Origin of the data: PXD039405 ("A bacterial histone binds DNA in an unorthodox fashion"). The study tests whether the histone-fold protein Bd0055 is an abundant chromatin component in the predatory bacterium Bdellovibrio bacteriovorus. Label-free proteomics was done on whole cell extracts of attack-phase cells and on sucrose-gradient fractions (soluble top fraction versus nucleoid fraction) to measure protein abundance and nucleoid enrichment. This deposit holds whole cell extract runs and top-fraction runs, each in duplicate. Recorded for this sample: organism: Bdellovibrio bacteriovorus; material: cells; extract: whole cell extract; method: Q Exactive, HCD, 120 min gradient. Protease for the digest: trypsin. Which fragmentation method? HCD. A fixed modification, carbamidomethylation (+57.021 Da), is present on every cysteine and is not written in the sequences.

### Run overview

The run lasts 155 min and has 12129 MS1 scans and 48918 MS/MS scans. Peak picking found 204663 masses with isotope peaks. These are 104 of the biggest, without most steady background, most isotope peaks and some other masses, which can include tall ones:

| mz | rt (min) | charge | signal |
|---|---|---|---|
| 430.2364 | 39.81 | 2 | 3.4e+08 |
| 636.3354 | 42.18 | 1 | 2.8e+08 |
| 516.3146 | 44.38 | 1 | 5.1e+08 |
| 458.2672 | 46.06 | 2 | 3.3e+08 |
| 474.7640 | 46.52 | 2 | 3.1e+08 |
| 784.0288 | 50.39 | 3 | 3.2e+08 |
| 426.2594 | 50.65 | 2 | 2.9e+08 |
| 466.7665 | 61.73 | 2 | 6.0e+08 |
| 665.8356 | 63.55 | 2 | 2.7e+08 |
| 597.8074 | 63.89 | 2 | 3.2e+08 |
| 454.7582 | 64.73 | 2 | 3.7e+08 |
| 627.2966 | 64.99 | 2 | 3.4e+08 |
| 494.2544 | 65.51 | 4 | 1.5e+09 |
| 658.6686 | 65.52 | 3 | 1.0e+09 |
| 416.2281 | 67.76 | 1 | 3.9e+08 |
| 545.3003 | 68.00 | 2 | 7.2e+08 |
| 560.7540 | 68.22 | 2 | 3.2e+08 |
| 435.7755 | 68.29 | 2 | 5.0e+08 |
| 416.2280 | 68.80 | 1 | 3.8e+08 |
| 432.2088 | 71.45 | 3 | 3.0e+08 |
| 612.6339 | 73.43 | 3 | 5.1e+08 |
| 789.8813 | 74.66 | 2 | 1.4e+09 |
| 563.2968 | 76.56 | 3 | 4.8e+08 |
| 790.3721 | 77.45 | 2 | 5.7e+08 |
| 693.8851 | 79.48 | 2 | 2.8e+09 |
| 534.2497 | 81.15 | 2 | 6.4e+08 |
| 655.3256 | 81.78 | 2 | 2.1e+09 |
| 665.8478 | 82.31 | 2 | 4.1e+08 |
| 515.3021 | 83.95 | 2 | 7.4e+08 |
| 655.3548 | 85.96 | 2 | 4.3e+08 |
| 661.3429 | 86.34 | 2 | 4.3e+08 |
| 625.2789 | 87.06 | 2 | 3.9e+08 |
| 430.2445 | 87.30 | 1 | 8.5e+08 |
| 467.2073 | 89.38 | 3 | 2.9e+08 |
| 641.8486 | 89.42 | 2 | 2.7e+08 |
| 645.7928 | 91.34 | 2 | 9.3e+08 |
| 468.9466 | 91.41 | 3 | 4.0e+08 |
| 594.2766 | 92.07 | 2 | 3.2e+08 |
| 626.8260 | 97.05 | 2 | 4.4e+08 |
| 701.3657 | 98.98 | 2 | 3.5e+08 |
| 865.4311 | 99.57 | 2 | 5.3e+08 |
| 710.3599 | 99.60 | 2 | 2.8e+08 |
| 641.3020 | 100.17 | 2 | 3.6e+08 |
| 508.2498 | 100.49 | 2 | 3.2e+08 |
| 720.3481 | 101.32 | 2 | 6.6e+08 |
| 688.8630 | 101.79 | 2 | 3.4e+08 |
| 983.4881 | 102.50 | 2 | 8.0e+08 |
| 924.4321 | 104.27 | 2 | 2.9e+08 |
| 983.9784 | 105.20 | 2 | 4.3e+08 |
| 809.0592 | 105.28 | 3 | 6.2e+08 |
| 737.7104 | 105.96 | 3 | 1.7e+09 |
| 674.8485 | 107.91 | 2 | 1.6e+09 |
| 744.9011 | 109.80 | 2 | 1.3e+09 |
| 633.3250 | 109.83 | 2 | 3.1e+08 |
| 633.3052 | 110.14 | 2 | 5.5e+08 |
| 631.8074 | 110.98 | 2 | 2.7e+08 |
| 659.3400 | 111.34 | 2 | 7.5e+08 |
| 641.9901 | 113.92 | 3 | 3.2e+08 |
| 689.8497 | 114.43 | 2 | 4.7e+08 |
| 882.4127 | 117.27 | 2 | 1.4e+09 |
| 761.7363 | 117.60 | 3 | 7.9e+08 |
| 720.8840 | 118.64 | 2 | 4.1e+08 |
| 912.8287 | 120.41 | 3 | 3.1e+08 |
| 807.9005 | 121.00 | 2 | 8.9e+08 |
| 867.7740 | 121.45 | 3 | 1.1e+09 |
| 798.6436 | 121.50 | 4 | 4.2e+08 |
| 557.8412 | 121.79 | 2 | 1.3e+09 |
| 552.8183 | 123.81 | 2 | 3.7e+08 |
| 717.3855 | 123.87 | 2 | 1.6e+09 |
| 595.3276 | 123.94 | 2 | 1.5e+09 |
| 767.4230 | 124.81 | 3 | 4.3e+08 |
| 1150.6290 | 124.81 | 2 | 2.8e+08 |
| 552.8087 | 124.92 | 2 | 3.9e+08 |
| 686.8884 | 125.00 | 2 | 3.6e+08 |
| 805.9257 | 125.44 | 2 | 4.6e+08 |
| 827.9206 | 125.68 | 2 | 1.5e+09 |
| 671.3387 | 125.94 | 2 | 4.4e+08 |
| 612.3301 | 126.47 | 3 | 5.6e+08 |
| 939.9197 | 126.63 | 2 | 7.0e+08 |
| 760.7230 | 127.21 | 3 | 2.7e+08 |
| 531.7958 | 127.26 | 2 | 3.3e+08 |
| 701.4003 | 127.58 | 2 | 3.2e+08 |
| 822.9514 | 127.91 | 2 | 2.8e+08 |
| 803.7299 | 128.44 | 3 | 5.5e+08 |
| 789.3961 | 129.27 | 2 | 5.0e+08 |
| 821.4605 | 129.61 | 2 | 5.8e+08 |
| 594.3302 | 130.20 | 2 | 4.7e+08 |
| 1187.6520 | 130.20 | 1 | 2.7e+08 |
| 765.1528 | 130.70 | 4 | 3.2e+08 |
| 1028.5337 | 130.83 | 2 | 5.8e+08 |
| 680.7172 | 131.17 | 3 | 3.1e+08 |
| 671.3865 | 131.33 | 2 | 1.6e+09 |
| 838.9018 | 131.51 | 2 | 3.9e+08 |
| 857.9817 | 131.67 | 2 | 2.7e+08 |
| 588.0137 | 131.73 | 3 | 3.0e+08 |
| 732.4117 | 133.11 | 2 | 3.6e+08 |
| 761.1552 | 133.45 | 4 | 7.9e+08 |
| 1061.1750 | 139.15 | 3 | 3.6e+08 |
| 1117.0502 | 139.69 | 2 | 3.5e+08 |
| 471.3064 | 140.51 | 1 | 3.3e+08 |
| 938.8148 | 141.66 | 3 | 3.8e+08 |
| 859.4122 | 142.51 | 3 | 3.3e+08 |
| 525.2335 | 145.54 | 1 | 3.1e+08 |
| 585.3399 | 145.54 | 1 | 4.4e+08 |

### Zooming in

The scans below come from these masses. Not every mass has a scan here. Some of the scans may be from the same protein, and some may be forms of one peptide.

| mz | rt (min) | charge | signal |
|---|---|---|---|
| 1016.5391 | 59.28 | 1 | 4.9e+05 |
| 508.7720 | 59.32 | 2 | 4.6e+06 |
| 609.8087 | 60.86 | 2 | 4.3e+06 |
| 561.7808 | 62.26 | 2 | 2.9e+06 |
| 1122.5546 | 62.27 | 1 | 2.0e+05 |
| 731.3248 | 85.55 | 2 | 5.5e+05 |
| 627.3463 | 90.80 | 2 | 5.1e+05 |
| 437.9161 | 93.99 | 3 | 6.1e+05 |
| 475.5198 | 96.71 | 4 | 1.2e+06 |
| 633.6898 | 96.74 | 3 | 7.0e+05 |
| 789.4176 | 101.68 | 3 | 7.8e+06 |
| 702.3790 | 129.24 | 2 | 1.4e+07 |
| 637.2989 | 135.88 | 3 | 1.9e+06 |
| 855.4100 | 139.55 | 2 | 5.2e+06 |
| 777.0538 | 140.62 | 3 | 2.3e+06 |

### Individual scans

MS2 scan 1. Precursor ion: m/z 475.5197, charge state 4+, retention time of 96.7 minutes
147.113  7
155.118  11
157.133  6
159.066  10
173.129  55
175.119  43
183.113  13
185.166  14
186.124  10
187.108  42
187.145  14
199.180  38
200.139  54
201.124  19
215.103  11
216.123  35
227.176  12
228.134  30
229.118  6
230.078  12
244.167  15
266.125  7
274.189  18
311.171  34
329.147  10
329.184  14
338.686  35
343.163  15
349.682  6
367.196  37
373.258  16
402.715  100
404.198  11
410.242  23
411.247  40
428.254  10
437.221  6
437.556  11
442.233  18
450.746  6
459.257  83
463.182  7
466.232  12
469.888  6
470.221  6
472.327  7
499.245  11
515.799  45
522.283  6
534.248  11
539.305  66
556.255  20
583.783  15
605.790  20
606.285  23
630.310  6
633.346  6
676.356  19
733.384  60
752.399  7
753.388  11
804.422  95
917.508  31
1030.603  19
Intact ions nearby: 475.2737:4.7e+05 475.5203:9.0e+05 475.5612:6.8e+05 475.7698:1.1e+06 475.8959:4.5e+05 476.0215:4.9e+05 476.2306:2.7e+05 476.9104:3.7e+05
Assignments: internal TV-CO (173.129) | y1 (175.119) | internal TV-H2O (183.113) | internal LI-CO (199.180) | a2 (200.139) | internal TV (201.124) | internal LI (227.176) | b2 (228.134) | internal LD (229.118) | internal DN (230.078) | internal HQ (266.125) | y2 (274.189) | b3-H2O (311.171) | internal DNV (329.147) | b3 (329.184) | y5 2+ (338.686) | internal LDN (343.163) | y6 2+ (367.196) | y7 2+ (402.715) | b4-H2O (410.242) | y3 (411.247) | b4 (428.254) | internal VLDN (442.233) | y8-NH3 2+ (450.746) | y8 2+ (459.257) | y9 2+ (515.799) | y4-NH3 (522.283) | y4 (539.305) | y6 (733.384) | b7-H2O (752.399) | y7 (804.422) | y8 (917.508)
Leading candidate: NLTVLDNVLIAGHQHVR (99%)
Protein: Branched-chain amino acid transport system (livG, Q6MHZ6)

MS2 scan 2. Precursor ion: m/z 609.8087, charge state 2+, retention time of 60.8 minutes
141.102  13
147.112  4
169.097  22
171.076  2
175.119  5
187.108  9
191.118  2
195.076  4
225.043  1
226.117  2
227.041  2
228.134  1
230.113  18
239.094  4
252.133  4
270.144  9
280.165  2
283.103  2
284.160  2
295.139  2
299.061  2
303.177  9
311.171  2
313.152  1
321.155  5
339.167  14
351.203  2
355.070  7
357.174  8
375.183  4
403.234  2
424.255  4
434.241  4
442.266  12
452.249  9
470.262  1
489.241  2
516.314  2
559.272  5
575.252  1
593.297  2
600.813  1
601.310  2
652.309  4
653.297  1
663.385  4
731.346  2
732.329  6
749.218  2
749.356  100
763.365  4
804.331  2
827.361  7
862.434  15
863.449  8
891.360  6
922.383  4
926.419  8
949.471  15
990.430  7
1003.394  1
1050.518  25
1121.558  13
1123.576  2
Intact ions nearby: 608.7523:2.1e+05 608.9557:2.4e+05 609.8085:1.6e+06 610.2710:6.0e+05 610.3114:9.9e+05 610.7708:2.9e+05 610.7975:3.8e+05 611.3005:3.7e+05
Assignments: a2 (141.102) | b2 (169.097) | y1 (175.119) | b3-H2O (252.133) | b3 (270.144) | y2 (303.177) | b4-H2O (339.167) | b4 (357.174) | y6 2+ (375.183) | a5 (442.266) | b5-H2O (452.249) | b5 (470.262) | y4 (489.241) | y5 (652.309) | y6-H2O (731.346) | y6-NH3 (732.329) | y6 (749.356) | y7 (862.434) | y8 (949.471) | y9 (1050.518) | y10 (1121.558)
Leading candidate: PATSLPYGEQR (99%)
Protein: Branched-chain amino acid transport system (livG, Q6MHZ6)

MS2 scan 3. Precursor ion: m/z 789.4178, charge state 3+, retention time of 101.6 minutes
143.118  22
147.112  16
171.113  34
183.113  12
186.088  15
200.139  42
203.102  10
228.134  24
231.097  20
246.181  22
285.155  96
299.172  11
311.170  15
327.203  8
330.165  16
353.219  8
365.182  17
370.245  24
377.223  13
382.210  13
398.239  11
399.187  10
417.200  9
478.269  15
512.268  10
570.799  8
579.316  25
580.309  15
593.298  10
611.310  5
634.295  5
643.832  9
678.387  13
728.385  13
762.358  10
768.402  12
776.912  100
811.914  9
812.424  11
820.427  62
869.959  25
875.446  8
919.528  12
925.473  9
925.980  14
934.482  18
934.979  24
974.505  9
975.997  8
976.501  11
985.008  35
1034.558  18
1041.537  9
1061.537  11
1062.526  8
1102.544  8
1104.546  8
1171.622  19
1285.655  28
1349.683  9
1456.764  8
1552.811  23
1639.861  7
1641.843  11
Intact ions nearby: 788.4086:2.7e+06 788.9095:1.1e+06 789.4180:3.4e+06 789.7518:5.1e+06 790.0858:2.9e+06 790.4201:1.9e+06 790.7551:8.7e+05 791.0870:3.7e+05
Assignments: a2 (143.118) | y1 (147.112) | b2 (171.113) | internal AN (186.088) | internal NL-CO (200.139) | internal TT (203.102) | internal NL (228.134) | internal TE (231.097) | y2 (246.181) | b3 (285.155) | internal ANL (299.172) | internal TEV (330.165) | a4 (370.245) | y3 (377.223) | internal PGIN (382.210) | b4 (398.239) | internal TEVS (417.200) | y4 (478.269) | y5 (579.316) | internal PGINHD (634.295) | y6 (678.387) | y13 2+ (728.385) | y14-NH3 2+ (768.402) | y14 2+ (776.912) | y15-NH3 2+ (811.914) | y15 2+ (820.427) | y16 2+ (869.959) | y8 (919.528) | y17-H2O 2+ (925.473) | y17-H2O 2+ iso1 (925.980) | y17 2+ (934.482) | y17 2+ iso1 (934.979) | y18-H2O 2+ (975.997) | y18-NH3 2+ (976.501) | y18 2+ (985.008) | y9 (1034.558) | y10 (1171.622) | y11 (1285.655) | y14 (1552.811) | y15 (1639.861)
Leading candidate: VANLTEVSPGINHDQIVTTMVK (99%)
Protein: Lipoate-protein ligase A (lplA, P60809)

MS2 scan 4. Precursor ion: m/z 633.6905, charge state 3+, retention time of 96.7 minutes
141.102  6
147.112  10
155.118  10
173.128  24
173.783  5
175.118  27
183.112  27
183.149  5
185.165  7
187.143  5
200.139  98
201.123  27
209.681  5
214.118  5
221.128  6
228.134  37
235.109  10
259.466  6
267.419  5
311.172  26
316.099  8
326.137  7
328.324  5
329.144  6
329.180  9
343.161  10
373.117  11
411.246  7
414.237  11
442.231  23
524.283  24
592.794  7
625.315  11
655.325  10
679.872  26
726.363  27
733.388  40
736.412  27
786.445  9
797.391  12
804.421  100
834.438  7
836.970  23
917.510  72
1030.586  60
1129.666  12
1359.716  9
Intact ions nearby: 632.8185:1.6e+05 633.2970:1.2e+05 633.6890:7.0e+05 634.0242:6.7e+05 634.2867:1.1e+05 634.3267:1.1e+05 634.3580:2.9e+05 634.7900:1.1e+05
Same neutral mass as scan 1, in a different charge state and at about the same time. Shared peaks include scan 1's b2, b3, y1, y3, y6, y7 and y8.
Assignments: internal TV-CO (173.128) | y1 (175.118) | internal TV-H2O (183.112) | a2 (200.139) | internal TV (201.123) | internal NV (214.118) | b2 (228.134) | b3-H2O (311.172) | internal DNV (329.144) | b3 (329.180) | internal LDN (343.161) | y3 (411.246) | internal VLDN (442.231) | y12 2+ (679.872) | y6 (733.388) | y13 2+ (736.412) | y7 (804.421) | y8 (917.510) | y9 (1030.586) | y10 (1129.666)
Leading candidate: NLTVLDNVLIAGHQHVR (99%)
Protein: Branched-chain amino acid transport system (livG, Q6MHZ6)

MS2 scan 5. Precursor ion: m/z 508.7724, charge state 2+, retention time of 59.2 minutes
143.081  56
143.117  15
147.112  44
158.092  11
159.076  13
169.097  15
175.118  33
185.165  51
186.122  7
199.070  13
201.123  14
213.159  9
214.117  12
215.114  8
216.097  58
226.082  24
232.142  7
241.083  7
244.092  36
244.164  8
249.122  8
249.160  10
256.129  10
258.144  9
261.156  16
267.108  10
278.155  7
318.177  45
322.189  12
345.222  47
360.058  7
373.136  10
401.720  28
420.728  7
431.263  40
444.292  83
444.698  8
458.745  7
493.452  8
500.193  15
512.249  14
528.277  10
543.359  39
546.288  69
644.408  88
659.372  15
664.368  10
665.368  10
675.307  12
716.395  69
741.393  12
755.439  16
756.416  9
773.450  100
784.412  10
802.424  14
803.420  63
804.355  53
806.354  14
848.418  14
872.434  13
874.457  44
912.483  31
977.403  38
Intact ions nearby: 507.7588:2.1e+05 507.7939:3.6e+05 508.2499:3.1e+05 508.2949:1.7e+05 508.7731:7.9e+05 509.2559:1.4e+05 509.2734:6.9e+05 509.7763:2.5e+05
Assignments: y1-NH3 (158.092) | y1 (175.118) | y2-NH3 (215.114) | a2 (216.097) | b2-H2O (226.082) | y2 (232.142) | b2 (244.092) | y3 (345.222) | b3 (373.136) | y4 (444.292) | y5 (543.359) | y6 (644.408) | y7-H2O (755.439) | y7-NH3 (756.416) | y7 (773.450)
Leading candidate: NEETVVIGR (99%)
Protein: Lipoate-protein ligase A (lplA, P60809)

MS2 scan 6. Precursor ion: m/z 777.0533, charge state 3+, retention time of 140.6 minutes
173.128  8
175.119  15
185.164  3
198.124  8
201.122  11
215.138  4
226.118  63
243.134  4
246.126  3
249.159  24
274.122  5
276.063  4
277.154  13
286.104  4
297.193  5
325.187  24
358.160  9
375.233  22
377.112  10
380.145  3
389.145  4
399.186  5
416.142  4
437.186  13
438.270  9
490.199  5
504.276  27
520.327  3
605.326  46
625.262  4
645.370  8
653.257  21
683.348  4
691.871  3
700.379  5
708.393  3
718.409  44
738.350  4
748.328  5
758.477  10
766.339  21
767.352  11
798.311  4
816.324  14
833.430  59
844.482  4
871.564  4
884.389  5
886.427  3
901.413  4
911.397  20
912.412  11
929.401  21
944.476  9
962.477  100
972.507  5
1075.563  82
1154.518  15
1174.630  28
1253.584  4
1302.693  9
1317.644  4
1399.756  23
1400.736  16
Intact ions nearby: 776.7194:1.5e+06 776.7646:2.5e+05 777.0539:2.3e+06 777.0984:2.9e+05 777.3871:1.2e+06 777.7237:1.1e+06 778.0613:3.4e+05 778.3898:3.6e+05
Assignments: internal SL-CO (173.128) | y1 (175.119) | internal PQ-CO (198.124) | internal SL (201.122) | internal LT (215.138) | internal PQ (226.118) | internal IE (243.134) | internal CL-CO (246.126) | a2 (249.159) | internal CL (274.122) | internal DC (276.063) | b2 (277.154) | internal PQV (325.187) | internal IED (358.160) | y3 (375.233) | internal TDC (377.112) | internal YTD (380.145) | internal CLY (437.186) | internal PQVI (438.270) | internal TDCL (490.199) | y4 (504.276) | y5 (605.326) | a5 (625.262) | b5 (653.257) | y12-NH3 2+ (691.871) | y12 2+ (700.379) | y6 (718.409) | a6 (738.350) | b6-H2O (748.328) | b6 (766.339) | y7 (833.430) | a7 (901.413) | b7-H2O (911.397) | b7 (929.401) | y8-H2O (944.476) | y8 (962.477) | y9 (1075.563) | b9 (1154.518) | y10 (1174.630) | b10 (1253.584) | y11 (1302.693) | y12 (1399.756)
Leading candidate: IYTDCLYPQVIEDLTESLR picked at isotope +1 (99%)
Protein: Lipoate-protein ligase A (lplA, P60809)

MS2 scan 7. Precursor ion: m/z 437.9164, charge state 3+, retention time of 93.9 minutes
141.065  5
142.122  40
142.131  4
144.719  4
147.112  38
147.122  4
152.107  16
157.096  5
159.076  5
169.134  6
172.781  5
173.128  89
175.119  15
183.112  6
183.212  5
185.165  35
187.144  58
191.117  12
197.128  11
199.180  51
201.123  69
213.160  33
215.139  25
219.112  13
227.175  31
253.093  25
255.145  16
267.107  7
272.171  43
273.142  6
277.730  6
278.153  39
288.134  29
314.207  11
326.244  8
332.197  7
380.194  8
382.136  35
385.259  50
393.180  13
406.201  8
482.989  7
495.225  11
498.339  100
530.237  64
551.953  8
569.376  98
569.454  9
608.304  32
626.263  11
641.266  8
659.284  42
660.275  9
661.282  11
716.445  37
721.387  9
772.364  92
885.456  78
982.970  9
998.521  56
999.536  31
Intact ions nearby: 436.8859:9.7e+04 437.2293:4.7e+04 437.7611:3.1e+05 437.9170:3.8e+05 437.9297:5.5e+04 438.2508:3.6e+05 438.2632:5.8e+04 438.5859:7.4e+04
Assignments: y1 (147.112) | a2 (187.144) | b2-H2O (197.128) | b2 (215.139) | y2 (278.153) | b3 (314.207) | internal VLL (326.244) | internal IEH (380.194) | internal EHD (382.136) | y3 (393.180) | y4 (530.237) | y5-H2O (641.266) | y5 (659.284) | y6 (772.364) | y7 (885.456) | y8 (998.521)
Leading candidate: LTVLLIEHDMK (99%)
Protein: Branched-chain amino acid transport system (livG, Q6MHZ6)

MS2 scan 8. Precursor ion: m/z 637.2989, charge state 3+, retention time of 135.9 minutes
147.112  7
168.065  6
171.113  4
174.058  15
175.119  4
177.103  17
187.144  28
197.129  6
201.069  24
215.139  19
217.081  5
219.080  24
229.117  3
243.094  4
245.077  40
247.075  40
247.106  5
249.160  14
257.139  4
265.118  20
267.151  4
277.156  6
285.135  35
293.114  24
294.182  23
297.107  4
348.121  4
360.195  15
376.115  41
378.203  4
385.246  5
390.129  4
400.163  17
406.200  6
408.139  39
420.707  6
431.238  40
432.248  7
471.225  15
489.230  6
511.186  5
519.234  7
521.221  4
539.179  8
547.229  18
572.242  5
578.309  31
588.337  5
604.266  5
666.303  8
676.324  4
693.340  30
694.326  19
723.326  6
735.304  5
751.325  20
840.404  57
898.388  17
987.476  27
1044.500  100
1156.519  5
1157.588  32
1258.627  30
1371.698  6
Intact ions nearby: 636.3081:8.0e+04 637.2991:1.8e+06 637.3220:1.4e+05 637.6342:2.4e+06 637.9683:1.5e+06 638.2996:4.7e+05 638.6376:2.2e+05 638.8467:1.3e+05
Assignments: y1 (147.112) | internal LG (171.113) | internal LT-CO (187.144) | internal LT-H2O (197.129) | internal LT (215.139) | internal DE-CO (217.081) | a2 (219.080) | internal DE (245.077) | b2 (247.075) | internal FH-CO (257.139) | internal EY-CO (265.118) | y2-NH3 (277.156) | internal FH (285.135) | internal EY (293.114) | y2 (294.182) | a3 (348.121) | internal YLT-H2O (360.195) | b3 (376.115) | internal YLT (378.203) | internal LTLG (385.246) | internal DEY-H2O (390.129) | internal DFH (400.163) | internal EYL (406.200) | internal DEY (408.139) | y6 2+ (420.707) | y3 (431.238) | a4 (511.186) | internal DEYL (521.221) | b4 (539.179) | internal FDFH (547.229) | y4 (578.309) | y5 (693.340) | b6-H2O (735.304) | y6 (840.404) | y7 (987.476) | y8 (1044.500) | y9 (1157.588) | y10 (1258.627) | y11 (1371.698)
Leading candidate: MDEYLTLGFFDFHFK (99%)
Protein: Lipoate-protein ligase A (lplA, P60809)

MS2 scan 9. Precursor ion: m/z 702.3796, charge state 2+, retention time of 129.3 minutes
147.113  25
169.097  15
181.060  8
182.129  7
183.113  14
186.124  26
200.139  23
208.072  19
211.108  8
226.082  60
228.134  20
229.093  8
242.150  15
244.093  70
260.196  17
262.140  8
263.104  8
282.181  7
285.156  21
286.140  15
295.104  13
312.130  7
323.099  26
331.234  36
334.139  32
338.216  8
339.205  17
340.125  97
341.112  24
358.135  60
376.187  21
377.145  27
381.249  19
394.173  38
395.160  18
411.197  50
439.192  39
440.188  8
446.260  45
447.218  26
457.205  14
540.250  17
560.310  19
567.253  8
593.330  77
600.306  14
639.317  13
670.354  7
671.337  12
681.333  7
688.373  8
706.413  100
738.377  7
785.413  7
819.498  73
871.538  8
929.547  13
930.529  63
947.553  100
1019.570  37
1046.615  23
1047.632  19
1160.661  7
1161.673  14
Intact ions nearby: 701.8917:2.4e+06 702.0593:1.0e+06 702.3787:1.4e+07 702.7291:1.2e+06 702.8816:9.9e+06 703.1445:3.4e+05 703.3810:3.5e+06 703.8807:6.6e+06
Assignments: y1 (147.113) | internal VQ-CO (200.139) | b2-H2O (226.082) | internal VQ (228.134) | internal NN (229.093) | internal QI (242.150) | b2 (244.093) | y2 (260.196) | internal FD (263.104) | y3 (331.234) | internal FDA (334.139) | b3-H2O (340.125) | b3-NH3 (341.112) | b3 (358.135) | internal IFD (376.187) | b4-H2O (439.192) | y4 (446.260) | b4 (457.205) | b5-H2O (567.253) | y5 (593.330) | y6 (706.413) | y7 (819.498) | y8-H2O (929.547) | y8-NH3 (930.529) | y8 (947.553) | y9 (1046.615) | y10 (1160.661)
Leading candidate: ENNVQIIFDALK (99%)
Protein: Lipoate-protein ligase A (lplA, P60809)

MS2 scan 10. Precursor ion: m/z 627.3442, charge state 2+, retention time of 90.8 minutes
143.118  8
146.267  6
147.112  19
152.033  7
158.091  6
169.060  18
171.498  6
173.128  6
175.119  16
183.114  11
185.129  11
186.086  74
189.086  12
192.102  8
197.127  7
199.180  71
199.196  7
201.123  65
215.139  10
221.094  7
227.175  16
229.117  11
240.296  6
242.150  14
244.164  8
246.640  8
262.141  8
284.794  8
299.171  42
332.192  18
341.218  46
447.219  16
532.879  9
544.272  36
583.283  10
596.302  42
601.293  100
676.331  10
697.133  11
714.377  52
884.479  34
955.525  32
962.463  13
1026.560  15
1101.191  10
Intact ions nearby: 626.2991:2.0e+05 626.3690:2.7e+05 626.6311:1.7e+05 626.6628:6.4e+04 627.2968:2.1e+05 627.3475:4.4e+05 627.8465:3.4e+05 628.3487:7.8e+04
Assignments: y1 (147.112) | a2 (158.091) | b2-NH3 (169.060) | internal LA (185.129) | b2 (186.086) | internal LI-CO (199.180) | internal LI (227.175) | internal QL (242.150) | b3 (299.171) | y4 (332.192) | internal GLIG (341.218) | y5 (447.219) | y6 (544.272) | y7 (601.293) | y8 (714.377) | y10 (884.479) | y11 (955.525)
Leading candidate: GQLAGLIGPN(+0.98)GAGK (99%)
Protein: Branched-chain amino acid transport system (livG, Q6MHZ6)

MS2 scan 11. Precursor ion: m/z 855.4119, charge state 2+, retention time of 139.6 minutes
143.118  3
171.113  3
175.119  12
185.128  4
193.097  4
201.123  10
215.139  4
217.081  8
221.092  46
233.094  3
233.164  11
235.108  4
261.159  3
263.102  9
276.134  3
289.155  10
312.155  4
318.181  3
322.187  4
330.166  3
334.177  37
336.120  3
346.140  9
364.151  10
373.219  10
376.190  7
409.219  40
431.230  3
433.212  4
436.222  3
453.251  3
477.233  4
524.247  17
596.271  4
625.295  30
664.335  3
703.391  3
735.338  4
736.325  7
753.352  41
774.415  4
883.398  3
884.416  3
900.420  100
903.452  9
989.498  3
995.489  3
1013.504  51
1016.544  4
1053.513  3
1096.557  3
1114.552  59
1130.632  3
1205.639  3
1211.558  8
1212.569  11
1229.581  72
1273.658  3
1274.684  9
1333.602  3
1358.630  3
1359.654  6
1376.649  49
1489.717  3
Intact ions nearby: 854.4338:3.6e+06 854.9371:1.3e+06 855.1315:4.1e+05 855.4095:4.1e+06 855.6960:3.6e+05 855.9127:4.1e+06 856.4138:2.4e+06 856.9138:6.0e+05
Assignments: internal GL-CO (143.118) | internal GL (171.113) | y1 (175.119) | a2 (193.097) | internal TL (215.139) | internal DT (217.081) | b2 (221.092) | internal LF-CO (233.164) | internal SF (235.108) | internal LF (261.159) | internal FD (263.102) | internal FQ (276.134) | internal DTL-H2O (312.155) | internal GLF (318.181) | y2 (322.187) | internal DTL (330.166) | b3 (334.177) | internal FDT-H2O (346.140) | internal FDT (364.151) | y3 (409.219) | internal LFDT (477.233) | y4 (524.247) | b5 (596.271) | y5 (625.295) | y6-H2O (735.338) | y6-NH3 (736.325) | y6 (753.352) | y7-NH3 (883.398) | y7 (900.420) | y8-H2O (995.489) | y8 (1013.504) | y9 (1114.552) | y10-H2O (1211.558) | y10-H2O iso1 (1212.569) | y10 (1229.581) | y11-H2O (1358.630) | y11 (1376.649)
Leading candidate: YGLFDTLFQTDSFR (99%)
Protein: Branched-chain amino acid transport system (livG, Q6MHZ6)

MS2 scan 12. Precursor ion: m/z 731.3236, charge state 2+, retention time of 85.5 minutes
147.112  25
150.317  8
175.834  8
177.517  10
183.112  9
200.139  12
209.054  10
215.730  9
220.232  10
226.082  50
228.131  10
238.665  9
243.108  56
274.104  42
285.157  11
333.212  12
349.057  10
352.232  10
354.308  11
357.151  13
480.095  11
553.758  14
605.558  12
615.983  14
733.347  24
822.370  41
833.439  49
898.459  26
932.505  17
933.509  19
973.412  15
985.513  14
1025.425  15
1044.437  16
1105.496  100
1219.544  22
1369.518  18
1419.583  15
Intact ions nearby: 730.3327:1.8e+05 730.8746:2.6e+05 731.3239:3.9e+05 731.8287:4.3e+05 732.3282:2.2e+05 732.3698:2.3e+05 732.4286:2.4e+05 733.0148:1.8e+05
Assignments: y1 (147.112) | y2-H2O (200.139) | b2-NH3 (226.082) | b2 (243.108) | b3 (357.151) | y7 (822.370) | y9 (1105.496) | y10 (1219.544)
Leading candidate: NQNPWSECN(+0.98)LAK (70%)
Protein: Lipoate-protein ligase A (lplA, P60809), if the peptide is right

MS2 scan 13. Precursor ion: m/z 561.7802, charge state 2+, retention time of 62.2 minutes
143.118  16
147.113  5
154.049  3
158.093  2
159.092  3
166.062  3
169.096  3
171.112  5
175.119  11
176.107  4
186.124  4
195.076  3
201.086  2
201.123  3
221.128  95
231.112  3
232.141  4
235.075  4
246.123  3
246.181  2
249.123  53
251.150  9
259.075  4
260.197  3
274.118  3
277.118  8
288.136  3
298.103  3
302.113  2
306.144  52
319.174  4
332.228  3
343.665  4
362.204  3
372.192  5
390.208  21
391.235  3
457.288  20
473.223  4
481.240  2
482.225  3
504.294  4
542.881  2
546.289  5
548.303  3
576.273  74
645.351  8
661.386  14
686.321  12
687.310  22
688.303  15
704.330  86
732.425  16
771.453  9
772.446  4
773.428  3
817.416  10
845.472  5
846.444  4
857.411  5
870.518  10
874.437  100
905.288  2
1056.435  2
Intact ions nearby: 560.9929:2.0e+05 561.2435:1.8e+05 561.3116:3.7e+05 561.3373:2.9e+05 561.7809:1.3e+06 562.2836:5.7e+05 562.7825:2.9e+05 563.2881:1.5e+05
Assignments: internal GI-CO (143.118) | y1-NH3 (158.093) | internal GI (171.112) | y1 (175.119) | internal EA (201.086) | a2 (221.128) | b2-H2O (231.112) | y2 (232.141) | b2 (249.123) | b3-H2O (288.136) | b3 (306.144) | y3 (319.174) | y7-H2O 2+ (343.665) | y4 (390.208) | y6 (576.273) | y7-H2O (686.321) | y7-NH3 (687.310) | y7 (704.330) | y8 (817.416) | y9-NH3 (857.411) | y9 (874.437)
Leading candidate: TFGIQGEASGR (99%)
Protein: Lipoate-protein ligase A (lplA, P60809)

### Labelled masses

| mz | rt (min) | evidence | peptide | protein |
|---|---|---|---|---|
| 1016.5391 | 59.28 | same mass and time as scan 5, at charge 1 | NEETVVIGR | lplA |
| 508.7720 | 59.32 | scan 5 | NEETVVIGR | lplA |
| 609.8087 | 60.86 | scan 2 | PATSLPYGEQR | livG |
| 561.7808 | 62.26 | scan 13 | TFGIQGEASGR | lplA |
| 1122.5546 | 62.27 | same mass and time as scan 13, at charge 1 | TFGIQGEASGR | lplA |
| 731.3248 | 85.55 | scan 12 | NQNPWSECN(+0.98)LAK (uncertain) | lplA, if the peptide is right |
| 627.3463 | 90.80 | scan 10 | GQLAGLIGPN(+0.98)GAGK | livG |
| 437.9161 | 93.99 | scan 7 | LTVLLIEHDMK | livG |
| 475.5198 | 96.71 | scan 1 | NLTVLDNVLIAGHQHVR | livG |
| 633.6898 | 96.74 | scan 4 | NLTVLDNVLIAGHQHVR | livG |
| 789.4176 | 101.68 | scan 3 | VANLTEVSPGINHDQIVTTMVK | lplA |
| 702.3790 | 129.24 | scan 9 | ENNVQIIFDALK | lplA |
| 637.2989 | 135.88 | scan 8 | MDEYLTLGFFDFHFK | lplA |
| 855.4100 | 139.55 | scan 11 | YGLFDTLFQTDSFR | livG |
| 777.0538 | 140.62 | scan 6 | IYTDCLYPQVIEDLTESLR picked at isotope +1 | lplA |

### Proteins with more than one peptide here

- Scans 1, 2, 4, 7, 10 and 11: 5 peptides of Branched-chain amino acid transport system (livG, Q6MHZ6). These scans cover residues 43-56, 106-136, 162-172 and 217-227 of its 270 residues.
- Scans 3, 5, 6, 8, 9 and 13: 6 peptides of Lipoate-protein ligase A (lplA, P60809). These scans cover residues 40-48, 99-121, 185-206, 256-270 and 281-299 of its 339 residues. Scan 12 may belong here too.